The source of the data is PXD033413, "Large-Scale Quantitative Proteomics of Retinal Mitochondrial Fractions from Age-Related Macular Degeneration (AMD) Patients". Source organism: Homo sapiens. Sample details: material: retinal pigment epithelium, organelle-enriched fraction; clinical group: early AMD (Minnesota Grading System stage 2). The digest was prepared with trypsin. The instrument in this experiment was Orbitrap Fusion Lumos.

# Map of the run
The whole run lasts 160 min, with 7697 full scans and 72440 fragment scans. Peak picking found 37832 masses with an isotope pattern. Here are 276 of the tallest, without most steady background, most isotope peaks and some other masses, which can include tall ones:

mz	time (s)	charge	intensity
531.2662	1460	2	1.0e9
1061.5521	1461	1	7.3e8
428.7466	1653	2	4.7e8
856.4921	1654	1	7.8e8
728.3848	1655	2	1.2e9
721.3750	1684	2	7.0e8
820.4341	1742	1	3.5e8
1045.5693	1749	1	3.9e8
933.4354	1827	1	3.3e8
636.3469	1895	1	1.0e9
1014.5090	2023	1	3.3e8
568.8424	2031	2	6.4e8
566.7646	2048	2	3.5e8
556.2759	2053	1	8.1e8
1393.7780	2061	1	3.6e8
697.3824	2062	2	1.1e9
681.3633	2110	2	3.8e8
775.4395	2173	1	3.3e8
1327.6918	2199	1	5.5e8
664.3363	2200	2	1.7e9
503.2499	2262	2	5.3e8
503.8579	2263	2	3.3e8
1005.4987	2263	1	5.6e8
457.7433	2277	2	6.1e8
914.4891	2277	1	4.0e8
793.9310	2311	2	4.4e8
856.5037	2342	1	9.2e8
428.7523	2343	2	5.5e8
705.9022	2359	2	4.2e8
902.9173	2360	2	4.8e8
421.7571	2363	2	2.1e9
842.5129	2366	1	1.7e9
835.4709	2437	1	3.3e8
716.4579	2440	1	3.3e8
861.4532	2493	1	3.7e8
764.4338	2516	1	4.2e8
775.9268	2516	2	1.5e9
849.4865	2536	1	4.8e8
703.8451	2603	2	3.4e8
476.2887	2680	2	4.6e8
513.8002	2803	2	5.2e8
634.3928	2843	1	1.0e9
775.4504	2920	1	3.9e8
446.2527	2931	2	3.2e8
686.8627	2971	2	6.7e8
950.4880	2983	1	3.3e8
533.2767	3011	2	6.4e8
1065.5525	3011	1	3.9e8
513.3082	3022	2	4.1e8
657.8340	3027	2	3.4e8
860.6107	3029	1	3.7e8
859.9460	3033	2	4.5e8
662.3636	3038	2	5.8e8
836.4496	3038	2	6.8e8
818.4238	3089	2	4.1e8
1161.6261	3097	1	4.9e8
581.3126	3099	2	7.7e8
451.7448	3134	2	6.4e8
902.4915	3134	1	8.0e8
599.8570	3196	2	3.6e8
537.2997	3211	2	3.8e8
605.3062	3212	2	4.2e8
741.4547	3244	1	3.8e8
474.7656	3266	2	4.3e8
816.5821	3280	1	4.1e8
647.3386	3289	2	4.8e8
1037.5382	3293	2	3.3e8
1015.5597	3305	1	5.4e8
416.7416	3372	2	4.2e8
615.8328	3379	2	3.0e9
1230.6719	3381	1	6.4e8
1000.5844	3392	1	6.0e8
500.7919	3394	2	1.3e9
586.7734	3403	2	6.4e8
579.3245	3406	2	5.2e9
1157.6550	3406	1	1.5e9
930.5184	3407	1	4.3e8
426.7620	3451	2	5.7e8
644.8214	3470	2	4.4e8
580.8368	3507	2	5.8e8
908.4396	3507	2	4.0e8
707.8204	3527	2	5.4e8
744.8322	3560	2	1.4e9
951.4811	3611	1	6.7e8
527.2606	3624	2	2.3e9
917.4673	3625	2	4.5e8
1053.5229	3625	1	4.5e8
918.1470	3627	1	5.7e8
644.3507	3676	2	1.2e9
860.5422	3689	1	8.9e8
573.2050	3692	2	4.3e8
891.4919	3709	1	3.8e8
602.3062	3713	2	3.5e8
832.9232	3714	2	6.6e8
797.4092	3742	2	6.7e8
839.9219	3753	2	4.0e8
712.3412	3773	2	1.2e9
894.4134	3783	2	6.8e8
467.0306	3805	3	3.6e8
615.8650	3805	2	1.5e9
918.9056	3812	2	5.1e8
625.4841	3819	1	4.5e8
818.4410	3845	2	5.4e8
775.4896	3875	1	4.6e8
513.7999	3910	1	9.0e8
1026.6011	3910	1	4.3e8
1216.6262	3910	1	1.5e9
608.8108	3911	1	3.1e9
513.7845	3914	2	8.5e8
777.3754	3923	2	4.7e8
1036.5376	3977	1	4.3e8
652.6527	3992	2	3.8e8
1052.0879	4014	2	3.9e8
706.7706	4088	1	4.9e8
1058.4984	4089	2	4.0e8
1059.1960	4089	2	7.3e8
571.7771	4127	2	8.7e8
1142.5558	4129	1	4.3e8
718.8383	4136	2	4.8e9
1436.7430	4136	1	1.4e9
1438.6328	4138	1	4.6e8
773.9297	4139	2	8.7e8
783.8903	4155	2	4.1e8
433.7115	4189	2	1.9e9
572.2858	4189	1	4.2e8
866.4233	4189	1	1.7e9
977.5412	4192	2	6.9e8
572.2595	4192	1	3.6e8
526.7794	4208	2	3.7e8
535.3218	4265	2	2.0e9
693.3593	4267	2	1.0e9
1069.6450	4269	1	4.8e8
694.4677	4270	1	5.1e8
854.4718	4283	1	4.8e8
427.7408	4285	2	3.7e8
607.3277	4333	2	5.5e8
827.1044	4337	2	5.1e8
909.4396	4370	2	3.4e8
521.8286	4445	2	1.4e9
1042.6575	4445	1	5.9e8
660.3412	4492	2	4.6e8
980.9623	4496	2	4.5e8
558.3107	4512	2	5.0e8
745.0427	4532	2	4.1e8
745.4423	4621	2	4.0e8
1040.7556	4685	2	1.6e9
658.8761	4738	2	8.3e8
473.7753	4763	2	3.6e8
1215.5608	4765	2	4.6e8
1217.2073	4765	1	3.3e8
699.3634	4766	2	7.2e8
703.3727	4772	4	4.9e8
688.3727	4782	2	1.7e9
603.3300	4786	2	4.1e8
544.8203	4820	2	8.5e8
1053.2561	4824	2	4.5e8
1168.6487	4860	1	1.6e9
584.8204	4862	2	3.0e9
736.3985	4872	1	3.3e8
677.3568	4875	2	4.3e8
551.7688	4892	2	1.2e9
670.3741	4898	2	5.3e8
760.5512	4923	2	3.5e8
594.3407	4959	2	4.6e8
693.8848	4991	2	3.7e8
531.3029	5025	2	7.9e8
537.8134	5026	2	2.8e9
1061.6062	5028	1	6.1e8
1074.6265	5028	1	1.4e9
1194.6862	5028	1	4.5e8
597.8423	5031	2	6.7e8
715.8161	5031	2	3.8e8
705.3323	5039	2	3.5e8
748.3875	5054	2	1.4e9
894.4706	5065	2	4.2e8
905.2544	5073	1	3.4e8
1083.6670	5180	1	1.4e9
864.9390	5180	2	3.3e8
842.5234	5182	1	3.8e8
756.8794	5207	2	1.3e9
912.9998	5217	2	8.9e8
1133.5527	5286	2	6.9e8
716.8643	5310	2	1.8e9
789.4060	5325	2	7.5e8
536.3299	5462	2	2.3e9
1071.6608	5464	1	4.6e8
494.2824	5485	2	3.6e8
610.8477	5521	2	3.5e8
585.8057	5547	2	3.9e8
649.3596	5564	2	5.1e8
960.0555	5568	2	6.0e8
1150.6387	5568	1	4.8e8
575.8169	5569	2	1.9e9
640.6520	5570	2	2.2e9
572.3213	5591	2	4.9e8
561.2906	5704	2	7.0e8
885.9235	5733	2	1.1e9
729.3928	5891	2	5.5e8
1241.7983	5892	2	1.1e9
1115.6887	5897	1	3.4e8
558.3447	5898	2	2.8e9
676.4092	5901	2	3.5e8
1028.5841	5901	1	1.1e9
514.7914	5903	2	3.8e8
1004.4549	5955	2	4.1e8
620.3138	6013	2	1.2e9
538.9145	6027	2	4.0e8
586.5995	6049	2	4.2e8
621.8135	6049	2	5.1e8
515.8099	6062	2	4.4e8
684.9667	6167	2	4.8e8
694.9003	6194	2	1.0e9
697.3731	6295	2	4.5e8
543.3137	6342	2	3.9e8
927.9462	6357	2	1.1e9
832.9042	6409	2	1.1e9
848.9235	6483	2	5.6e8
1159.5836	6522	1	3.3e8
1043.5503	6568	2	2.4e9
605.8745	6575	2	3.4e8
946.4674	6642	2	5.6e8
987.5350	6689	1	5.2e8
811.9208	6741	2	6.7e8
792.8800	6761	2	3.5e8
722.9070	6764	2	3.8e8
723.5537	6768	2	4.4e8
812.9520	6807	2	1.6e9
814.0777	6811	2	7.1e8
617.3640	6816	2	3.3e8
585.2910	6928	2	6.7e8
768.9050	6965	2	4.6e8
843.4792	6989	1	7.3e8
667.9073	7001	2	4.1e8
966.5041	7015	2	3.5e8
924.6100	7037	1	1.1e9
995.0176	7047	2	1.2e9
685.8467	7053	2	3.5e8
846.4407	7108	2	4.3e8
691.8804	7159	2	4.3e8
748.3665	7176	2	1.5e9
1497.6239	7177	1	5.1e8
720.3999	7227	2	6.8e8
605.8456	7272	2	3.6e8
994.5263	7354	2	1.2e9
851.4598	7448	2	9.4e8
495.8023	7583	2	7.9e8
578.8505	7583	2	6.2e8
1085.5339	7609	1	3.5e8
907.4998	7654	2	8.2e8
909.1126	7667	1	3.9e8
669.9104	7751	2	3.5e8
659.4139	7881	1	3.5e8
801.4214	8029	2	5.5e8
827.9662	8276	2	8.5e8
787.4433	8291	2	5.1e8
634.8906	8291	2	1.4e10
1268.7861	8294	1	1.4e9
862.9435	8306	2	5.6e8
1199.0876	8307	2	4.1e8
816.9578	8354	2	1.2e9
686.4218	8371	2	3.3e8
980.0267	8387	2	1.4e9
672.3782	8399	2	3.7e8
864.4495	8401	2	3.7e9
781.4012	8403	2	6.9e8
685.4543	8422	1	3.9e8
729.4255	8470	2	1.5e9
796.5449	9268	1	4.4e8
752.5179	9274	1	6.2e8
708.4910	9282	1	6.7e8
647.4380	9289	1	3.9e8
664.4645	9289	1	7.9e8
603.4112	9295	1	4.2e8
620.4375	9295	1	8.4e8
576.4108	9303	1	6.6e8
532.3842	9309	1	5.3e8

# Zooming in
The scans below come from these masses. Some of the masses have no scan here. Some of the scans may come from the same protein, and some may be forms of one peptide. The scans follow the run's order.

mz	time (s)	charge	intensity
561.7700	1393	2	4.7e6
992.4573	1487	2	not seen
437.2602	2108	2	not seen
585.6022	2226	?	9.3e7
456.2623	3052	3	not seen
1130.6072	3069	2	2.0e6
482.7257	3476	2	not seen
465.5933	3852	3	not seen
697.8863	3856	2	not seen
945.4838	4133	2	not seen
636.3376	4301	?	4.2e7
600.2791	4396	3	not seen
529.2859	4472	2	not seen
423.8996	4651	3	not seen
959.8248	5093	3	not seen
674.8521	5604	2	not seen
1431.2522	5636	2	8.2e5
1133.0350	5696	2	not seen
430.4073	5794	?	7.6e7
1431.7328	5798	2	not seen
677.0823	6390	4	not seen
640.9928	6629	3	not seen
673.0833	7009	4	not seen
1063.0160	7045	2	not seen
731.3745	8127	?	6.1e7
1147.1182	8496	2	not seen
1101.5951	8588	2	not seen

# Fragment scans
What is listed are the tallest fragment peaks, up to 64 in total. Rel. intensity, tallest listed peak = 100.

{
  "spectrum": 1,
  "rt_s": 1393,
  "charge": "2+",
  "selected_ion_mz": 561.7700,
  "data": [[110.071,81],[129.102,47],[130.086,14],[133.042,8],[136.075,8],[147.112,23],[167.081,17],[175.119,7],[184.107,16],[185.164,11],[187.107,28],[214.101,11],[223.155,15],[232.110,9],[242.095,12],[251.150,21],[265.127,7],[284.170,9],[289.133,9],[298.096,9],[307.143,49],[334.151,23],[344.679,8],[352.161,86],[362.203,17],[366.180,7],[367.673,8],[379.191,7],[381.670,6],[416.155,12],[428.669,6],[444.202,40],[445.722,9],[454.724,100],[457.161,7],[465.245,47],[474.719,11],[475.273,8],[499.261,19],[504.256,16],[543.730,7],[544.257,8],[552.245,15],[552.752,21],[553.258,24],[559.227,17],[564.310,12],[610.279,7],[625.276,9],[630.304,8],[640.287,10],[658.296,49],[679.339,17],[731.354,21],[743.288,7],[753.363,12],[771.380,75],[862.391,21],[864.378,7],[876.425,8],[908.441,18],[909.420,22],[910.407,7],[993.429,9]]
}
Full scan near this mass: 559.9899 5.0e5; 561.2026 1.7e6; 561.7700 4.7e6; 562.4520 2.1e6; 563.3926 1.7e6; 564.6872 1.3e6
ID: DVHLVDHC(+57.02)K
Est. probability: 0.99
Protein: Protein O-glucosyltransferase 1 (POGLUT1, Q8NBL1)
Peak identities: immonium H at 110.071, y1-H2O at 129.102, y1-NH3 at 130.086, immonium C(cam) at 133.042, y1 at 147.112, a2 at 187.107, internal HL-CO at 223.155, internal HL at 251.150, y2-H2O at 289.133, internal HC(+57.02) at 298.096, y2 at 307.143, b3-H2O at 334.151, b3 at 352.161, y3 at 444.202, y7-H2O^2 at 445.722, y7^2 at 454.724, b4 at 465.245, y8^2 at 504.256, p-NH3^2 at 553.258, y4 at 559.227, b5 at 564.310, y5-H2O at 640.287, y5 at 658.296, b6 at 679.339, y6-H2O at 753.363, y6 at 771.380, y7 at 908.441
Likely also present: QMMTMHNTK/2 at m/z 561.25, with y3 at 362.203, y4 at 499.261, y5 at 630.304, y7 at 862.391, y8 at 993.429

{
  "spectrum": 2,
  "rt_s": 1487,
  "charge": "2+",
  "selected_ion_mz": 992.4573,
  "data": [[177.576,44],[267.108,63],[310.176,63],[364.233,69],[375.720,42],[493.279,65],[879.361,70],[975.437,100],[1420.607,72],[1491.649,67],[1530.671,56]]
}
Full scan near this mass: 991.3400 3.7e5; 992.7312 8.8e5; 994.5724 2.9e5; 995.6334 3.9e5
ID: IIHEAGYSEEEC(+57.02)KQYK
Est. probability: 0.90
Protein: Guanine nucleotide-binding protein G(i) subunit alpha-1 (GNAI1, P63096)
Peak identities: internal HE at 267.108, y2 at 310.176, b3 at 364.233, b4 at 493.279, y14^2 at 879.361, y11 at 1420.607, y12 at 1491.649

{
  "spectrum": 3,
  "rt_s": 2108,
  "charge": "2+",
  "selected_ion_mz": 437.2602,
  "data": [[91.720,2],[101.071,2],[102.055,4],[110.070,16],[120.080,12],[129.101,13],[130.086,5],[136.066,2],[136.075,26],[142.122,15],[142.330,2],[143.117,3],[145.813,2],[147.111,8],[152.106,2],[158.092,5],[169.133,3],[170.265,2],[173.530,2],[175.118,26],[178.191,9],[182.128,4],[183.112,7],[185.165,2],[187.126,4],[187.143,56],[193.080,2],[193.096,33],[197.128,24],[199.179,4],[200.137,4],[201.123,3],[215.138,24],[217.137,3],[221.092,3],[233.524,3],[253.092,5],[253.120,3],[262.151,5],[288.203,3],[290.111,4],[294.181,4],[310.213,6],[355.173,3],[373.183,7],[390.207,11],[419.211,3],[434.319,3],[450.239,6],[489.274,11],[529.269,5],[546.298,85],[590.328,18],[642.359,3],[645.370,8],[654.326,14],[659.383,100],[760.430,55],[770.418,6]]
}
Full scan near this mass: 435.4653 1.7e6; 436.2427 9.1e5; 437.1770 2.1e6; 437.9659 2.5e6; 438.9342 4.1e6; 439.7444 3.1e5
ID: ITLGVQSR
Est. probability: 0.99
Protein: Mitochondrial adenyl nucleotide antiporter SLC25A25 (SLC25A25, Q6KCM7)
Peak identities: immonium Q at 101.071, y1-NH3 at 158.092, y1 at 175.118, a2 at 187.143, b2-H2O at 197.128, b2 at 215.138, y2 at 262.151, b3-H2O at 310.213, y3-NH3 at 373.183, y3 at 390.207, y4 at 489.274, y5-NH3 at 529.269, y5 at 546.298, y6-NH3 at 642.359, y6 at 659.383, y7 at 760.430

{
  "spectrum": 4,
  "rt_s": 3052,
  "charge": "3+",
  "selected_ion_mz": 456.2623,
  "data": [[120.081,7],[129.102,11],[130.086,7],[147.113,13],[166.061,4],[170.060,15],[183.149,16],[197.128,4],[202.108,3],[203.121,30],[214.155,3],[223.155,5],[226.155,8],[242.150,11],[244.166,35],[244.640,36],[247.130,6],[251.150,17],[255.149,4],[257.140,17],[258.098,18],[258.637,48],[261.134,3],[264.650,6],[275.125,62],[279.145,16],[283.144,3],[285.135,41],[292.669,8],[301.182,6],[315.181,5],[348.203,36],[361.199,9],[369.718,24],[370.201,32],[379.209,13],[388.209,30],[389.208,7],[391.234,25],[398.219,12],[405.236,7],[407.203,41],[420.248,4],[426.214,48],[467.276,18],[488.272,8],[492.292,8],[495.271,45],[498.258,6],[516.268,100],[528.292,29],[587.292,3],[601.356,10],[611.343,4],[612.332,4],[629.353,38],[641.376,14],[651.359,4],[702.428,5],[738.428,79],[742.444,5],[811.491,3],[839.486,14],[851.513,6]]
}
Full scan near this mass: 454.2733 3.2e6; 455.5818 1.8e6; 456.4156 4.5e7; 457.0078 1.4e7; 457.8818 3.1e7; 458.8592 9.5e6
ID: HHLQIPIHFPK
Est. probability: 0.99
Protein: Glutathione S-transferase kappa 1 (GSTK1, Q9Y2Q3)
Peak identities: immonium F at 120.081, y1-H2O at 129.102, y1-NH3 at 130.086, y1 at 147.113, internal LQ-CO at 214.155, internal HL-CO at 223.155, y2-H2O at 226.155, internal LQ at 242.150, y2 at 244.166, a2 at 247.130, internal HL at 251.150, internal HF-CO at 257.140, b4^2 at 258.637, y4^2 at 264.650, b2 at 275.125, internal HF at 285.135, b5^2 at 315.181, internal PIH at 348.203, y6^2 at 369.718, b3-H2O at 370.201, internal HLQ at 379.209, b3 at 388.209, y3 at 391.234, internal IHF at 398.219, b7^2 at 420.248, a4 at 488.272, internal HLQI at 492.292, internal PIHF at 495.271, b4-H2O at 498.258, b4 at 516.268, y4 at 528.292, a5 at 601.356, b5-H2O at 611.343, b5 at 629.353, y5 at 641.376, y6 at 738.428, a7 at 811.491, b7 at 839.486, y7 at 851.513

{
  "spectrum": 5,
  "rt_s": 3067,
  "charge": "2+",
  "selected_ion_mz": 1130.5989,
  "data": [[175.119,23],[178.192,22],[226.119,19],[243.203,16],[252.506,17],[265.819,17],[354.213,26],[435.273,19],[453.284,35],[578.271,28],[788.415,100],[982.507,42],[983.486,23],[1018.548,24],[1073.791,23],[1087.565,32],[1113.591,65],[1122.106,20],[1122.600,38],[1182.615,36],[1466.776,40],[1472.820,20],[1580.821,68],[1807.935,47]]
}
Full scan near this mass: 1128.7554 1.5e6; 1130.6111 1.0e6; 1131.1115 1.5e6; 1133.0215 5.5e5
ID: PQKVNINGGAVSLGHPIGMSGAR
Est. probability: 0.90
Protein: Acetyl-CoA acetyltransferase, mitochondrial (ACAT1, P24752)
Peak identities: y1 at 175.119, b2 at 226.119, b3 at 354.213, b4-H2O at 435.273, b4 at 453.284, y6 at 578.271, y8 at 788.415, y10 at 982.507, p-NH3^2 at 1122.106, p-NH3^2 M+1 at 1122.600, y12 at 1182.615, y16 at 1466.776, b15 at 1472.820, y17 at 1580.821, y19 at 1807.935

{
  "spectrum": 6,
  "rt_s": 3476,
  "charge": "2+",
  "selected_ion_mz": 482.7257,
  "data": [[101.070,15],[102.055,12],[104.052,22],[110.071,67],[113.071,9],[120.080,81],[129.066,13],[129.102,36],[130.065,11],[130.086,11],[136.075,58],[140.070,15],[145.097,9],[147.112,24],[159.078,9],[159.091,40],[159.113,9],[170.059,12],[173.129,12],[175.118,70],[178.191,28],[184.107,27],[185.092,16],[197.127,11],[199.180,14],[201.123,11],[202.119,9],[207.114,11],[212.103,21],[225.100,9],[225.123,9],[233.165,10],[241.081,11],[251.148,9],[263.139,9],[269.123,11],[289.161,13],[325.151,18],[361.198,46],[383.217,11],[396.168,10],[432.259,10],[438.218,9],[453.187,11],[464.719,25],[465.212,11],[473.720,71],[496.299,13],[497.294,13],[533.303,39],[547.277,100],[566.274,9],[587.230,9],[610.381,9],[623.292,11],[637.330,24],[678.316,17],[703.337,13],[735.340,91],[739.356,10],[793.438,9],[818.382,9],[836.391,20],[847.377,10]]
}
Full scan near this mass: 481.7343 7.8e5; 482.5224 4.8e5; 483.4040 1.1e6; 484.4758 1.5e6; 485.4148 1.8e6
ID: QTGMWWR
Est. probability: 0.99
Protein: Mitochondrial adenyl nucleotide antiporter SLC25A25 (SLC25A25, Q6KCM7)
Peak identities: a1 at 101.070, immonium M at 104.052, immonium W at 159.091, y1 at 175.118, a2 at 202.119, b2-H2O at 212.103, b3-H2O at 269.123, y2 at 361.198, p-H2O^2 at 473.720, y3 at 547.277, b5-NH3 at 587.230, y4 at 678.316, y5 at 735.340, y6-H2O at 818.382, y6 at 836.391

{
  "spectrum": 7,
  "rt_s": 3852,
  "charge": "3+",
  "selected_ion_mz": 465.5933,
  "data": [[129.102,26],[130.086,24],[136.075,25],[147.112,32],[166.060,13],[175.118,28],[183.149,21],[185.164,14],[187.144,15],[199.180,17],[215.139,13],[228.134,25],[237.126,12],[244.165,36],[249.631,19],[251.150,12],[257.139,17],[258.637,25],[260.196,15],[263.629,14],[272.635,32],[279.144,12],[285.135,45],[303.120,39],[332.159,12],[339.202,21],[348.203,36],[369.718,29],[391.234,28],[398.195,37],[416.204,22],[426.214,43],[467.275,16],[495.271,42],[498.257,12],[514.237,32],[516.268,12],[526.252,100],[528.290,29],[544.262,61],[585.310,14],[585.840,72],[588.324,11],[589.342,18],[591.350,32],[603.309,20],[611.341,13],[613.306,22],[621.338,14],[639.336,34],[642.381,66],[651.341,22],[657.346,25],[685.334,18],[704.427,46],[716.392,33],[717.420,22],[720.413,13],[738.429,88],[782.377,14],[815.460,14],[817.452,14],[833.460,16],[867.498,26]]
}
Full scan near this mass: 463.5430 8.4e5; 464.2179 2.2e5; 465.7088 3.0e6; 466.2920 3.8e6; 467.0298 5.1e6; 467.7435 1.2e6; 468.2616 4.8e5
Compared with scan 4, the neutral mass is about 27.99 Da heavier. The peaks in common include scan 4's y1, y2, y3, y4, y6 and y6^2. Moved by the same mass, divided by the ion's charge: that scan's b2 to 303.120, b3 to 416.204, b4 to 544.262, b4^2 to 272.635, b5 to 657.346.
ID: (+27.99)-HHLQIPIHFPK
Est. probability: 0.85
Not ruled out: anything else (0.15)
Protein: Glutathione S-transferase kappa 1 (GSTK1, Q9Y2Q3)
Peak identities: y1-H2O at 129.102, y1-NH3 at 130.086, y1 at 147.112, b1 at 166.060, y2 at 244.165, b4-H2O^2 at 263.629, b4^2 at 272.635, b2 at 303.120, internal QIP at 339.202, internal PIH at 348.203, y6^2 at 369.718, y3 at 391.234, b3-H2O at 398.195, b3 at 416.204, internal PIHF at 495.271, a4 at 516.268, b4-H2O at 526.252, y4 at 528.290, b4 at 544.262, b5-H2O at 639.336, b5 at 657.346, y6 at 738.429

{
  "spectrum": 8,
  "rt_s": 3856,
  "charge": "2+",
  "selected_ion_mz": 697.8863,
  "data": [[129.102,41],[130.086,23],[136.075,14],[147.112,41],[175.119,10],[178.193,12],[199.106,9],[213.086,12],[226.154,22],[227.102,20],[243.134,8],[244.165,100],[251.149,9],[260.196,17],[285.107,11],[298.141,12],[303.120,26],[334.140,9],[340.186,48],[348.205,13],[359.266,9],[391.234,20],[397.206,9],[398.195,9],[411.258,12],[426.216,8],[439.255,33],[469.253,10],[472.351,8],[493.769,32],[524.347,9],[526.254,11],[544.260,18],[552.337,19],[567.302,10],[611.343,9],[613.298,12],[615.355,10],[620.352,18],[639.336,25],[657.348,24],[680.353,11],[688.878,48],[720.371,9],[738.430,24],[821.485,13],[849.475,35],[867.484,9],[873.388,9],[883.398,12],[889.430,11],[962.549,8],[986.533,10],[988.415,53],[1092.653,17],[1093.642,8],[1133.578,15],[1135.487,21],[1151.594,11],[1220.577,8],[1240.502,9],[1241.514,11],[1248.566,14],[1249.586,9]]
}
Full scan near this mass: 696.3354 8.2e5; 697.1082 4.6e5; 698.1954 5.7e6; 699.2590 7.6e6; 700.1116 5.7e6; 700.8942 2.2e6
The same neutral mass as scan 7, at another charge and at about the same time. Recurring here: that scan's b2, b4, b5, y1, y2, y3 and y6.
ID: (+27.99)-HHLQIPIHFPK
Est. probability: 0.80
Not ruled out: anything else (0.20)
Protein: Glutathione S-transferase kappa 1 (GSTK1, Q9Y2Q3), if the peptide is right
Peak identities: y1-H2O at 129.102, y1-NH3 at 130.086, y1 at 147.112, y2-H2O at 226.154, y2 at 244.165, internal HL at 251.149, b2-H2O at 285.107, b2 at 303.120, internal PIH at 348.205, y3 at 391.234, b3-H2O at 398.195, b8-H2O^2 at 493.769, b4-H2O at 526.254, b4 at 544.260, b9-H2O^2 at 567.302, y10^2 at 615.355, b5-H2O at 639.336, b5 at 657.348, p-H2O^2 at 688.878, y6 at 738.430, b7-H2O at 849.475, b7 at 867.484, y8-NH3 at 962.549, b8-H2O at 986.533, y9 at 1092.653, b9-H2O at 1133.578, b9 at 1151.594

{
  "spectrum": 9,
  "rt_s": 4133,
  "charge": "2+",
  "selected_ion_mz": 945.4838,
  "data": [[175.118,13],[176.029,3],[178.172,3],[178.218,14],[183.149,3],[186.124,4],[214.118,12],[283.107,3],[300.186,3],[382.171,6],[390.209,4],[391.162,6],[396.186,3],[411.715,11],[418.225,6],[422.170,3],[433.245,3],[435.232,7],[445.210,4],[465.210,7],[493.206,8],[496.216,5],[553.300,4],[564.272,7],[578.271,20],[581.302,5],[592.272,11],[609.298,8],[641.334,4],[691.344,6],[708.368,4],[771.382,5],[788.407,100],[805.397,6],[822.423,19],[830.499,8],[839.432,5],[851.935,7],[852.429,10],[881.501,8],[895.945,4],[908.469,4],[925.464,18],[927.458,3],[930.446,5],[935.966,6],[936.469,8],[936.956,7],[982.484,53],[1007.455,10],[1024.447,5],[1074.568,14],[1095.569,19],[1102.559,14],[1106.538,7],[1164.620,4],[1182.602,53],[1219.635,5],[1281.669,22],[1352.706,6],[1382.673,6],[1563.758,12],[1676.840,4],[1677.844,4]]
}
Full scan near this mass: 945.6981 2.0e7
Compared with scan 5, this peptide measures about 370.23 Da lighter. Recurring here: that scan's y1, y6, y8 and y12.
ID: VNIN(-17.03)GGAVSLGHPIGMSGAR
Est. probability: 0.70
Not ruled out: anything else (0.30)
Protein: Acetyl-CoA acetyltransferase, mitochondrial (ACAT1, P24752), if the peptide is right
Peak identities: y1 at 175.118, a2 at 186.124, b2 at 214.118, internal NIN(-17.03)G at 382.171, y4 at 390.209, y6 at 578.271, a7 at 581.302, b7-NH3 at 592.272, b7 at 609.298, y13^2 at 641.334, b8 at 708.368, y8-NH3 at 771.382, y8 at 788.407, y19^2 at 895.945, y9 at 925.464, p-H2O^2 at 936.469, y10 at 982.484, a12 at 1074.568, y11 at 1095.569, b12 at 1102.559, y12 at 1182.602, y13 at 1281.669, y14 at 1352.706, y17 at 1563.758, y18 at 1676.840, y18 M+1 at 1677.844

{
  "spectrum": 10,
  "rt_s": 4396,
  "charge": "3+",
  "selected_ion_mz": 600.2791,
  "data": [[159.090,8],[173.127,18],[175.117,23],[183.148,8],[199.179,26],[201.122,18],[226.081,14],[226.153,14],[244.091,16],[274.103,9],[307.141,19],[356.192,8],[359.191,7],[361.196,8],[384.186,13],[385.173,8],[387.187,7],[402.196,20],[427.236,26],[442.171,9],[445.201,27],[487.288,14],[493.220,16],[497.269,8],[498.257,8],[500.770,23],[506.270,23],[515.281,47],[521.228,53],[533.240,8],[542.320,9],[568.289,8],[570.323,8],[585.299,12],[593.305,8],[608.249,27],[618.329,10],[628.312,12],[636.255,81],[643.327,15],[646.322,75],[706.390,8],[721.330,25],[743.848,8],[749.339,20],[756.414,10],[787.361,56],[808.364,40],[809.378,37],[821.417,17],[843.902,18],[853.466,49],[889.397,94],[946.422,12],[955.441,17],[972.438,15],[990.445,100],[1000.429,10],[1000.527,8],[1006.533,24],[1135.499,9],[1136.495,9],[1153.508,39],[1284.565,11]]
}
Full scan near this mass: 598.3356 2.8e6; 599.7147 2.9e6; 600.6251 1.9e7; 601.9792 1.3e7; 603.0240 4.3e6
ID: KGTDIMYTGT(-18.01)LDC(+57.02)WR
Est. probability: 0.85
Not ruled out: anything else (0.15)
Protein: ADP/ATP translocase 2 (SLC25A5, P05141)
Peak identities: immonium W at 159.090, y1 at 175.117, internal GTD at 274.103, y2 at 361.196, b4-H2O at 384.186, b4-NH3 at 385.173, internal GTDI at 387.187, b4 at 402.196, y7^2 at 445.201, a5 at 487.288, b5-H2O at 497.269, b5-NH3 at 498.257, b5 at 515.281, y3 at 521.228, a6 at 618.329, b6-H2O at 628.312, y4 at 636.255, b6 at 646.322, y5 at 749.339, b7 at 809.378, y7 at 889.397, y8-H2O at 972.438, y8 at 990.445, y9-H2O at 1135.499, y9-H2O M+1 at 1136.495, y9 at 1153.508

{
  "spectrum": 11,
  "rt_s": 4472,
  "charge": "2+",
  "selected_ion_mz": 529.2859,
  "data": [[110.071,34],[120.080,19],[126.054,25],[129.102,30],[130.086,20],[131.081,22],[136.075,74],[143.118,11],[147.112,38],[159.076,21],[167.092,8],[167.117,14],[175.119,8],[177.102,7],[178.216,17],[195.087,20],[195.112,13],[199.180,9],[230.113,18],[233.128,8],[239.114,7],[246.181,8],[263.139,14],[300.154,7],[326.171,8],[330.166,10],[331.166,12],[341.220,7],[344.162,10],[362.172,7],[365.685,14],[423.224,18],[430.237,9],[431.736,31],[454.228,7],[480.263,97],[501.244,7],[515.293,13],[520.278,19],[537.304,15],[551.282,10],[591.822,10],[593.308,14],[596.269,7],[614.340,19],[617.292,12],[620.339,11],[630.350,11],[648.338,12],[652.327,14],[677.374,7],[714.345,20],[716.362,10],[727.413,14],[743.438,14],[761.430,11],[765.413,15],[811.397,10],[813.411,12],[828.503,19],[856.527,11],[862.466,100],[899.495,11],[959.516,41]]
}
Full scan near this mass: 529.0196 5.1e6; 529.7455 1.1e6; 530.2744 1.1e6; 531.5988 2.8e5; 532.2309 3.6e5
ID: SAATLITHPF
Est. probability: 0.80
Not ruled out: anything else (0.20)
Protein: Mitochondrial carrier homolog 2 (MTCH2, Q9Y6C9), if the peptide is right
Peak identities: immonium H at 110.071, immonium F at 120.080, a2 at 131.081, b2 at 159.076, b3 at 230.113, y2 at 263.139, y4 at 501.244, p-H2O^2 at 520.278, y6 at 727.413, y8 at 899.495

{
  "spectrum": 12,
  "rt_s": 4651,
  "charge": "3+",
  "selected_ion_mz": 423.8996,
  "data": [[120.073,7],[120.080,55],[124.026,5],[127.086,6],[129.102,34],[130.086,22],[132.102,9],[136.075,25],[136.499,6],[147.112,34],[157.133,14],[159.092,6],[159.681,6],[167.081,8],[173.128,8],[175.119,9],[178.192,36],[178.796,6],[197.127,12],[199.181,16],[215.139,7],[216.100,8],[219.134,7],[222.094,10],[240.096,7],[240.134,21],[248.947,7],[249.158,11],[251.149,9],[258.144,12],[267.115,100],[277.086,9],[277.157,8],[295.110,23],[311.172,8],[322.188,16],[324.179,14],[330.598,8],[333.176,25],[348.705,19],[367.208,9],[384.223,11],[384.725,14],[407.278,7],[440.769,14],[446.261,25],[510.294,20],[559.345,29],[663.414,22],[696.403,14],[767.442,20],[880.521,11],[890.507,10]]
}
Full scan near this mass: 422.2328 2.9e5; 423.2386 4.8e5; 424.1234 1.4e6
ID: M(+15.99)ELLAHLLGEK
Est. probability: 0.99
Protein: Glutathione S-transferase kappa 1 (GSTK1, Q9Y2Q3)
Peak identities: y1-H2O at 129.102, y1-NH3 at 130.086, y1 at 147.112, y2-H2O at 258.144, b2 at 277.086, internal LAH at 322.188, y3 at 333.176, y6^2 at 348.705, y7^2 at 384.223, y8^2 at 440.769, y4 at 446.261, b5-CH4SO at 510.294, y5 at 559.345, y6 at 696.403, y7 at 767.442, y8 at 880.521

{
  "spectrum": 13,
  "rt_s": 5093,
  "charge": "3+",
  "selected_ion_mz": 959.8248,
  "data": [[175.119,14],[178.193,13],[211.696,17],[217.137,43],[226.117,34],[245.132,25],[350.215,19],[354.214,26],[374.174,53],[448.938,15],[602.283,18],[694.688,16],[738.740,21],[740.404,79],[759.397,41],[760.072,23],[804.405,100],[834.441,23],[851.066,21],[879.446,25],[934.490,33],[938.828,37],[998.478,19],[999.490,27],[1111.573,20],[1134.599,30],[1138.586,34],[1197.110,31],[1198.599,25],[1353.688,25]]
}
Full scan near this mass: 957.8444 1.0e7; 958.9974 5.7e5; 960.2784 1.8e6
ID: MLEIDPQKVNINGGAVSLGHPIGM(+15.99)SGAR
Est. probability: 0.90
Protein: Acetyl-CoA acetyltransferase, mitochondrial (ACAT1, P24752)
Peak identities: y1 at 175.119, a2 at 217.137, b2 at 245.132, internal PQK at 354.214, b3 at 374.174, b5 at 602.283, y8-CH4SO at 740.404, y8 at 804.405, y10-CH4SO at 934.490, y10 at 998.478, y11 at 1111.573, y12-CH4SO at 1134.599, y23^2 at 1138.586, y12 at 1198.599

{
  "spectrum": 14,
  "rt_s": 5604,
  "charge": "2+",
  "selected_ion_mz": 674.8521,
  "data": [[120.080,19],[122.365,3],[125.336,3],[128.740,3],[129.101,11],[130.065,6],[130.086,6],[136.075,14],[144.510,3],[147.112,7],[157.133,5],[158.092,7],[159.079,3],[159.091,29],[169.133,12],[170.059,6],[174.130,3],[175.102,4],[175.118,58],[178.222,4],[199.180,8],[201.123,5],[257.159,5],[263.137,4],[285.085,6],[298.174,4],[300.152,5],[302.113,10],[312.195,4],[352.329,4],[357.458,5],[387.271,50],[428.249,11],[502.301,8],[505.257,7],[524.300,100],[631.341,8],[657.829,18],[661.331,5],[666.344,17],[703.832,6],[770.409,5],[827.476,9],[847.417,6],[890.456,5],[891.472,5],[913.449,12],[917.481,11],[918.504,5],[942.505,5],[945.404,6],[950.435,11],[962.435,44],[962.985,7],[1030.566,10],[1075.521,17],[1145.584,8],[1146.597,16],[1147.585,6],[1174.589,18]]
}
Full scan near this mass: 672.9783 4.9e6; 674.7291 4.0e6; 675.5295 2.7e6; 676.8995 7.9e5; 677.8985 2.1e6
ID: WDLFREDLVR
Est. probability: 0.99
Protein: Protein O-glucosyltransferase 1 (POGLUT1, Q8NBL1)
Peak identities: immonium F at 120.080, y1-NH3 at 158.092, immonium W at 159.091, y1 at 175.118, y2-NH3 at 257.159, b2 at 302.113, y3 at 387.271, y4 at 502.301, y8^2 at 524.300, y5 at 631.341, p-NH3^2 at 666.344, y6-NH3 at 770.409, b6 at 847.417, y7-NH3 at 917.481, b7-NH3 at 945.404, b7 at 962.435, y8-NH3 at 1030.566, b8 at 1075.521, y9-NH3 at 1145.584, a9 at 1146.597, b9 at 1174.589

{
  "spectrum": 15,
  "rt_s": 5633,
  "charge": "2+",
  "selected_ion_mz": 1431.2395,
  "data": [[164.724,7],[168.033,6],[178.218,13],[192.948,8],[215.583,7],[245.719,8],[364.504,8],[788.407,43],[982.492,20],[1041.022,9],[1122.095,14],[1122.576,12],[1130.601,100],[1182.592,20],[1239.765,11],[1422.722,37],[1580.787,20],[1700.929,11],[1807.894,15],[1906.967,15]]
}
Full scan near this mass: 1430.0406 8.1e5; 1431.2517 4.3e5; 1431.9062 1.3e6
Against scan 13, the neutral mass is about 15.99 Da lighter. Moved by the same mass, divided by the ion's charge: that scan's y8 to 788.407, y10 to 982.492, y12 to 1182.592, y23^2 to 1130.601.
ID: MLEIDPQKVNINGGAVSLGHPIGMSGAR
Est. probability: 0.90
Protein: Acetyl-CoA acetyltransferase, mitochondrial (ACAT1, P24752)
Peak identities: y8 at 788.407, y10 at 982.492, y23-NH3^2 at 1122.095, y23^2 at 1130.601, y12 at 1182.592, p-NH3^2 at 1422.722, b15 at 1580.787, y19 at 1807.894, y20 at 1906.967

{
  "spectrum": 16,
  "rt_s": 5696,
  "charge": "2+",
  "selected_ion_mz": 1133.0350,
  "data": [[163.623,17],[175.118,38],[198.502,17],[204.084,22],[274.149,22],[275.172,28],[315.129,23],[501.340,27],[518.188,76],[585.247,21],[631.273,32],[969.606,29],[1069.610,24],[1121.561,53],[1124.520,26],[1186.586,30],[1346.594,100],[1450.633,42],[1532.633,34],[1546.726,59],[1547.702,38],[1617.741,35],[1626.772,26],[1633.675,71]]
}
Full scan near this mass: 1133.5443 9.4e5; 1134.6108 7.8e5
ID: QGEYGLASIC(+57.02)N(-17.03)GGGGASAMLIQK
Est. probability: 0.35
Not ruled out: anything else (0.65)
Protein: Acetyl-CoA acetyltransferase, mitochondrial (ACAT1, P24752), if the peptide is right
Peak identities: y2 at 275.172, b3 at 315.129, y4 at 501.340, b5-NH3 at 518.188, b6-NH3 at 631.273, p-NH3^2 at 1124.520, y13 at 1186.586, y14 at 1346.594, y16 at 1546.726, y17 at 1617.741, b18 at 1633.675

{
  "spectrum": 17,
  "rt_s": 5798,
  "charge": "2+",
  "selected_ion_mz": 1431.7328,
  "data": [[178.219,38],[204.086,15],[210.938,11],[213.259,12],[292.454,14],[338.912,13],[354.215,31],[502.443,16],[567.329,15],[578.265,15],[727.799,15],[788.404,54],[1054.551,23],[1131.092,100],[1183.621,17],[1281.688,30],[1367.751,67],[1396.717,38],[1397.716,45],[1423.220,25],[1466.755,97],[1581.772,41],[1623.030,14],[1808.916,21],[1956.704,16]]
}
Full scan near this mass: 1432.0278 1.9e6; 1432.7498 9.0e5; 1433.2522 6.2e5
Against scan 15, the neutral mass is about 0.99 Da heavier. Shared peaks include scan 15's y8. Shifted by that mass, divided by the ion's charge: scan 15's b15 to 1581.772, y19 to 1808.916, y23^2 to 1131.092.
ID: MLEIDPQKVNIN(+0.98)GGAVSLGHPIGMSGAR
Est. probability: 0.90
Protein: Acetyl-CoA acetyltransferase, mitochondrial (ACAT1, P24752)
Peak identities: internal PQK at 354.215, y6 at 578.265, y8 at 788.404, b9 at 1054.551, y23^2 at 1131.092, b11 at 1281.688, b12 at 1396.717, b12 M+1 at 1397.716, p-NH3^2 at 1423.220, y16 at 1466.755, b15 at 1581.772, y19 at 1808.916

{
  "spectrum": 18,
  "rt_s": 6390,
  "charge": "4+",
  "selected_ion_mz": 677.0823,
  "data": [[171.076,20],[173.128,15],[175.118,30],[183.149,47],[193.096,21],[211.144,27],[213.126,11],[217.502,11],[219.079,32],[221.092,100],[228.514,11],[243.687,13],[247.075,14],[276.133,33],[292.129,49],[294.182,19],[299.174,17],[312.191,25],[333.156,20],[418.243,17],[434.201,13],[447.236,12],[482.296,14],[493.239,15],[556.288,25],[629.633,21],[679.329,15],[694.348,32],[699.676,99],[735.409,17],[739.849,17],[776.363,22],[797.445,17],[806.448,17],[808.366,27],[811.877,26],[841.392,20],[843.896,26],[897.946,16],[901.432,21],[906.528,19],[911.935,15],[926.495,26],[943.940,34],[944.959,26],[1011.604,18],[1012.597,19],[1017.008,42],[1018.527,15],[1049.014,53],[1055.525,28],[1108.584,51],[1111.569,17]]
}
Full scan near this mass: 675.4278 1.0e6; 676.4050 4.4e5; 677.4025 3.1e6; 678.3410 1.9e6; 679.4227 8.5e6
ID: YGAFGLPITVAHVDGQTHM(+15.99)LFGSDR
Est. probability: 0.90
Protein: Glutathione S-transferase kappa 1 (GSTK1, Q9Y2Q3)
Peak identities: y1 at 175.118, a2 at 193.096, b2 at 221.092, internal GAF at 276.133, b3 at 292.129, internal PIT-H2O at 294.182, internal PIT at 312.191, internal GAFG at 333.156, y4 at 434.201, internal PITVA at 482.296, y17^3 at 629.633, y6 at 694.348, y19^3 at 699.676, y13^2 at 739.849, y14-CH4SO^2 at 776.363, y14^2 at 808.366, y7 at 841.392, y15^2 at 843.896, y17^2 at 943.940, y19-CH4SO^2 at 1017.008, y19^2 at 1049.014

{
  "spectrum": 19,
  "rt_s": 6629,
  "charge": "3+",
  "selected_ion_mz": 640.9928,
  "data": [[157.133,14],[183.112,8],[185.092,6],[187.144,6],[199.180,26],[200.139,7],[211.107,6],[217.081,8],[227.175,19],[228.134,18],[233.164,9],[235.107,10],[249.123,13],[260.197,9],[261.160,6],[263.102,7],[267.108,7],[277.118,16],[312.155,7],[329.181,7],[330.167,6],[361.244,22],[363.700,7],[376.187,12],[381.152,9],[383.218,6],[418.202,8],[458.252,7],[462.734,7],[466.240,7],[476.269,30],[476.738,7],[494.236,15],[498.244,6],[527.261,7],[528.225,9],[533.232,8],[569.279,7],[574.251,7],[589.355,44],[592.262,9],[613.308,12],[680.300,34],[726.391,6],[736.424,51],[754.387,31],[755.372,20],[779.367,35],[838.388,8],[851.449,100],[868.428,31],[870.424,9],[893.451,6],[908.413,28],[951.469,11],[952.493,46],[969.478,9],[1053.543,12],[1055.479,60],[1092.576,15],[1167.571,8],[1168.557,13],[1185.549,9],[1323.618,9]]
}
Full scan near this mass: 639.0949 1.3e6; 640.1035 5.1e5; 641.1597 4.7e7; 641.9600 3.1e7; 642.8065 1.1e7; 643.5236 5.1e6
ID: LNEHFLNTTDFLDTIK
Est. probability: 0.99
Protein: Isocitrate dehydrogenase [NADP], mitochondrial (IDH2, P48735)
Peak identities: a2 at 200.139, b2-NH3 at 211.107, internal TD at 217.081, b2 at 228.134, internal FL-CO at 233.164, internal DF-CO at 235.107, y2 at 260.197, internal FL at 261.160, internal DF at 263.102, internal EH at 267.108, internal LDT-H2O at 312.155, a3 at 329.181, internal LDT at 330.167, y3 at 361.244, internal DFL at 376.187, internal NEH at 381.152, a4 at 466.240, y4 at 476.269, b4 at 494.236, internal EHFL at 527.261, y5 at 589.355, a6 at 726.391, y6 at 736.424, b6 at 754.387, y7 at 851.449, b7 at 868.428, b8-H2O at 951.469, y8 at 952.493, b8 at 969.478, y9 at 1053.543, b10 at 1185.549

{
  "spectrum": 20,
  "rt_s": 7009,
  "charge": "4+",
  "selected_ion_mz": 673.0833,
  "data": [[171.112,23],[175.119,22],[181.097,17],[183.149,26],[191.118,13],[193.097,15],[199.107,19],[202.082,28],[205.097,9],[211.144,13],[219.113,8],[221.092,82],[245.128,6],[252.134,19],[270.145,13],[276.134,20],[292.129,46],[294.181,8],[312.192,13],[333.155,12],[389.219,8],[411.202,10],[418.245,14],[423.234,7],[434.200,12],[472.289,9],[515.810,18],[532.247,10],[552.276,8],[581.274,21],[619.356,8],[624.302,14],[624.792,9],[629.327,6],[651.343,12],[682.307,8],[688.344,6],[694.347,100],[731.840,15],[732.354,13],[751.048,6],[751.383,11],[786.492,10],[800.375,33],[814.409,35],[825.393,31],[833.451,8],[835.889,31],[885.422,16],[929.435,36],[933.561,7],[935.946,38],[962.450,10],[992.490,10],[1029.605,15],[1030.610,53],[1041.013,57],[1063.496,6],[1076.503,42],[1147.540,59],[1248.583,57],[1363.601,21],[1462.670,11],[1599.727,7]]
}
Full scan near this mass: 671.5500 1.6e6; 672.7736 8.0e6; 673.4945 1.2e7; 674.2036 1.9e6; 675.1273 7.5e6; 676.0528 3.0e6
Compared with scan 18, this peptide measures about 16.00 Da lighter. The peaks in common include scan 18's b2, b3, y1, y4 and y6. Moved by the same mass, divided by the ion's charge: that scan's y7 to 825.393, y13^2 to 731.840, y14^2 to 800.375, y15^2 to 835.889, y17^2 to 935.946.
ID: YGAFGLPITVAHVDGQTHMLFGSDR
Est. probability: 0.99
Protein: Glutathione S-transferase kappa 1 (GSTK1, Q9Y2Q3)
Peak identities: internal GL at 171.112, y1 at 175.119, internal LP-CO at 183.149, internal AF-CO at 191.118, a2 at 193.097, internal FG at 205.097, internal LP at 211.144, internal AF at 219.113, b2 at 221.092, internal GAF at 276.134, b3 at 292.129, internal PIT-H2O at 294.181, internal PIT at 312.192, internal GAFG at 333.155, internal AFGL at 389.219, y4 at 434.200, y9^2 at 532.247, y5 at 581.274, internal PITVAH at 619.356, y17^3 at 624.302, y11^2 at 624.792, y12^2 at 682.307, b7-H2O at 688.344, y6 at 694.347, y13^2 at 731.840, y21^3 at 751.048, y21^3 M+1 at 751.383, y14^2 at 800.375, y7 at 825.393, y15^2 at 835.889, y16^2 at 885.422, y17^2 at 935.946, y8 at 962.450, y18^2 at 992.490, y19^2 at 1041.013, y9 at 1063.496, y11 at 1248.583, y12 at 1363.601, y13 at 1462.670, y14 at 1599.727

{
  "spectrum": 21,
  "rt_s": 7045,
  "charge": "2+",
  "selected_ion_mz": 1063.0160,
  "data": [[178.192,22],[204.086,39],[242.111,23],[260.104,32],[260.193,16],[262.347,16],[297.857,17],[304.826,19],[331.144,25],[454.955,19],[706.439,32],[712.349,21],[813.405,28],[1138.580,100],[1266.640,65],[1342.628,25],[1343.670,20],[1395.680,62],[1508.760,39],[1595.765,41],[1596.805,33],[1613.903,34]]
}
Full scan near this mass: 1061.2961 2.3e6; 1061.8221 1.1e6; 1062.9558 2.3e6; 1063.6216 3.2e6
ID: MQAQASIEGAPEVTMSSLFK
Est. probability: 0.90
Protein: Mitochondrial adenyl nucleotide antiporter SLC25A25 (SLC25A25, Q6KCM7)
Peak identities: b2 at 260.104, b3 at 331.144, b7-H2O at 712.349, y7 at 813.405, y10 at 1138.580, y12 at 1266.640, y13 at 1395.680, y14 at 1508.760

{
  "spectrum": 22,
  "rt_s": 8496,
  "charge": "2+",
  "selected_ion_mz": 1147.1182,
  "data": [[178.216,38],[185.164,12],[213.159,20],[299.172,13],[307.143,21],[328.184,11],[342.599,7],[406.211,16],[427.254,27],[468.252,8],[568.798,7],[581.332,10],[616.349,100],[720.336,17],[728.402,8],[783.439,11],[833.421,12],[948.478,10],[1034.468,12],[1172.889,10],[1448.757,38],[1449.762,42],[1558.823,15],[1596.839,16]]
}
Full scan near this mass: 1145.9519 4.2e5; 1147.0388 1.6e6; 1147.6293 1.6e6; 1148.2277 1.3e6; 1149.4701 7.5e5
ID: VLVDVATFPVYTMGAIPIVC(+57.02)K
Est. probability: 0.90
Protein: Endonuclease domain-containing 1 protein (ENDOD1, O94919)
Peak identities: a2 at 185.164, b2 at 213.159, y2 at 307.143, internal LVD at 328.184, y3 at 406.211, b4 at 427.254, y5 at 616.349, y7-NH3 at 783.439, y13 at 1448.757, y13 M+1 at 1449.762

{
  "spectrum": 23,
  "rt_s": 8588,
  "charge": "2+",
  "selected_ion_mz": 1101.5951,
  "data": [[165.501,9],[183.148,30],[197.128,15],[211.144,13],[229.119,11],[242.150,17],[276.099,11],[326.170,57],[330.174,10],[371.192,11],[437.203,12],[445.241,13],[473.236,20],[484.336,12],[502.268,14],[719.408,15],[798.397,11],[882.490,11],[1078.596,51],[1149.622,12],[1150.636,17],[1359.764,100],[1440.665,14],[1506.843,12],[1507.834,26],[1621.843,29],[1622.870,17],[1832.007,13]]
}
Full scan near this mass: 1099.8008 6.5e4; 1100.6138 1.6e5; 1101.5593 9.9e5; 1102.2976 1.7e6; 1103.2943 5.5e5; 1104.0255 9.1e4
ID: AAVEPIDFPIAPVYAASMVLK
Est. probability: 0.90
Protein: Acetyl-CoA acetyltransferase, mitochondrial (ACAT1, P24752)
Peak identities: internal PI-CO at 183.148, internal PV at 197.128, internal PI at 211.144, internal VE at 229.119, b3 at 242.150, internal VEP at 326.170, b4 at 371.192, internal PIDF at 473.236, internal PVYAA at 502.268, y7 at 719.408, y8 at 882.490, y10 at 1078.596, y11 at 1149.622, y13 at 1359.764, y14 at 1506.843, y15 at 1621.843, y17 at 1832.007

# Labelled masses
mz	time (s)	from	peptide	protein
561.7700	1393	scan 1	DVHLVDHC(+57.02)K	POGLUT1
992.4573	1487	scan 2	IIHEAGYSEEEC(+57.02)KQYK	GNAI1
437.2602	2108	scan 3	ITLGVQSR	SLC25A25
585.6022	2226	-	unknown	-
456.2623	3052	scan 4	HHLQIPIHFPK	GSTK1
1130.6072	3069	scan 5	PQKVNINGGAVSLGHPIGMSGAR	ACAT1
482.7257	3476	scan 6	QTGMWWR	SLC25A25
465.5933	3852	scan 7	(+27.99)-HHLQIPIHFPK	GSTK1
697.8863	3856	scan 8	(+27.99)-HHLQIPIHFPK (uncertain)	GSTK1, if the peptide is right
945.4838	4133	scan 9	VNIN(-17.03)GGAVSLGHPIGMSGAR (uncertain)	ACAT1, if the peptide is right
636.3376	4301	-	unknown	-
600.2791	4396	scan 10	KGTDIMYTGT(-18.01)LDC(+57.02)WR	SLC25A5
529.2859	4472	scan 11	SAATLITHPF (uncertain)	MTCH2, if the peptide is right
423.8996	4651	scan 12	M(+15.99)ELLAHLLGEK	GSTK1
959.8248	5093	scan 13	MLEIDPQKVNINGGAVSLGHPIGM(+15.99)SGAR	ACAT1
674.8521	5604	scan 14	WDLFREDLVR	POGLUT1
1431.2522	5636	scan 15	MLEIDPQKVNINGGAVSLGHPIGMSGAR	ACAT1
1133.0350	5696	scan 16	QGEYGLASIC(+57.02)N(-17.03)GGGGASAMLIQK (only a guess)	ACAT1, if the peptide is right
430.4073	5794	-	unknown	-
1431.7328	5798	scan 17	MLEIDPQKVNIN(+0.98)GGAVSLGHPIGMSGAR	ACAT1
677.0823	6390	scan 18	YGAFGLPITVAHVDGQTHM(+15.99)LFGSDR	GSTK1
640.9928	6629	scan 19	LNEHFLNTTDFLDTIK	IDH2
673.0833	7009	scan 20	YGAFGLPITVAHVDGQTHMLFGSDR	GSTK1
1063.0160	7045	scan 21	MQAQASIEGAPEVTMSSLFK	SLC25A25
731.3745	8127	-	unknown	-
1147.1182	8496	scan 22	VLVDVATFPVYTMGAIPIVC(+57.02)K	ENDOD1
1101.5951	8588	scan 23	AAVEPIDFPIAPVYAASMVLK	ACAT1

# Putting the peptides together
- Scans 1 and 14: 2 peptides of Protein O-glucosyltransferase 1 (POGLUT1, Q8NBL1). These scans cover residues 184-193 and 256-264 of its 392 residues.
- Scans 3, 6 and 21: 3 peptides of Mitochondrial adenyl nucleotide antiporter SLC25A25 (SLC25A25, Q6KCM7). These scans cover residues 182-188, 405-424 and 462-469 of its 469 residues.
- Scans 4, 7, 12, 18 and 20: 3 peptides of Glutathione S-transferase kappa 1 (GSTK1, Q9Y2Q3). These scans cover residues 75-85 and 178-213 of its 226 residues. Scan 8 may belong here too.
- Scans 5, 13, 15, 17 and 23: 3 peptides of Acetyl-CoA acetyltransferase, mitochondrial (ACAT1, P24752). These scans cover residues 318-338 and 366-393 of its 427 residues. Scans 9 and 16 may belong here too.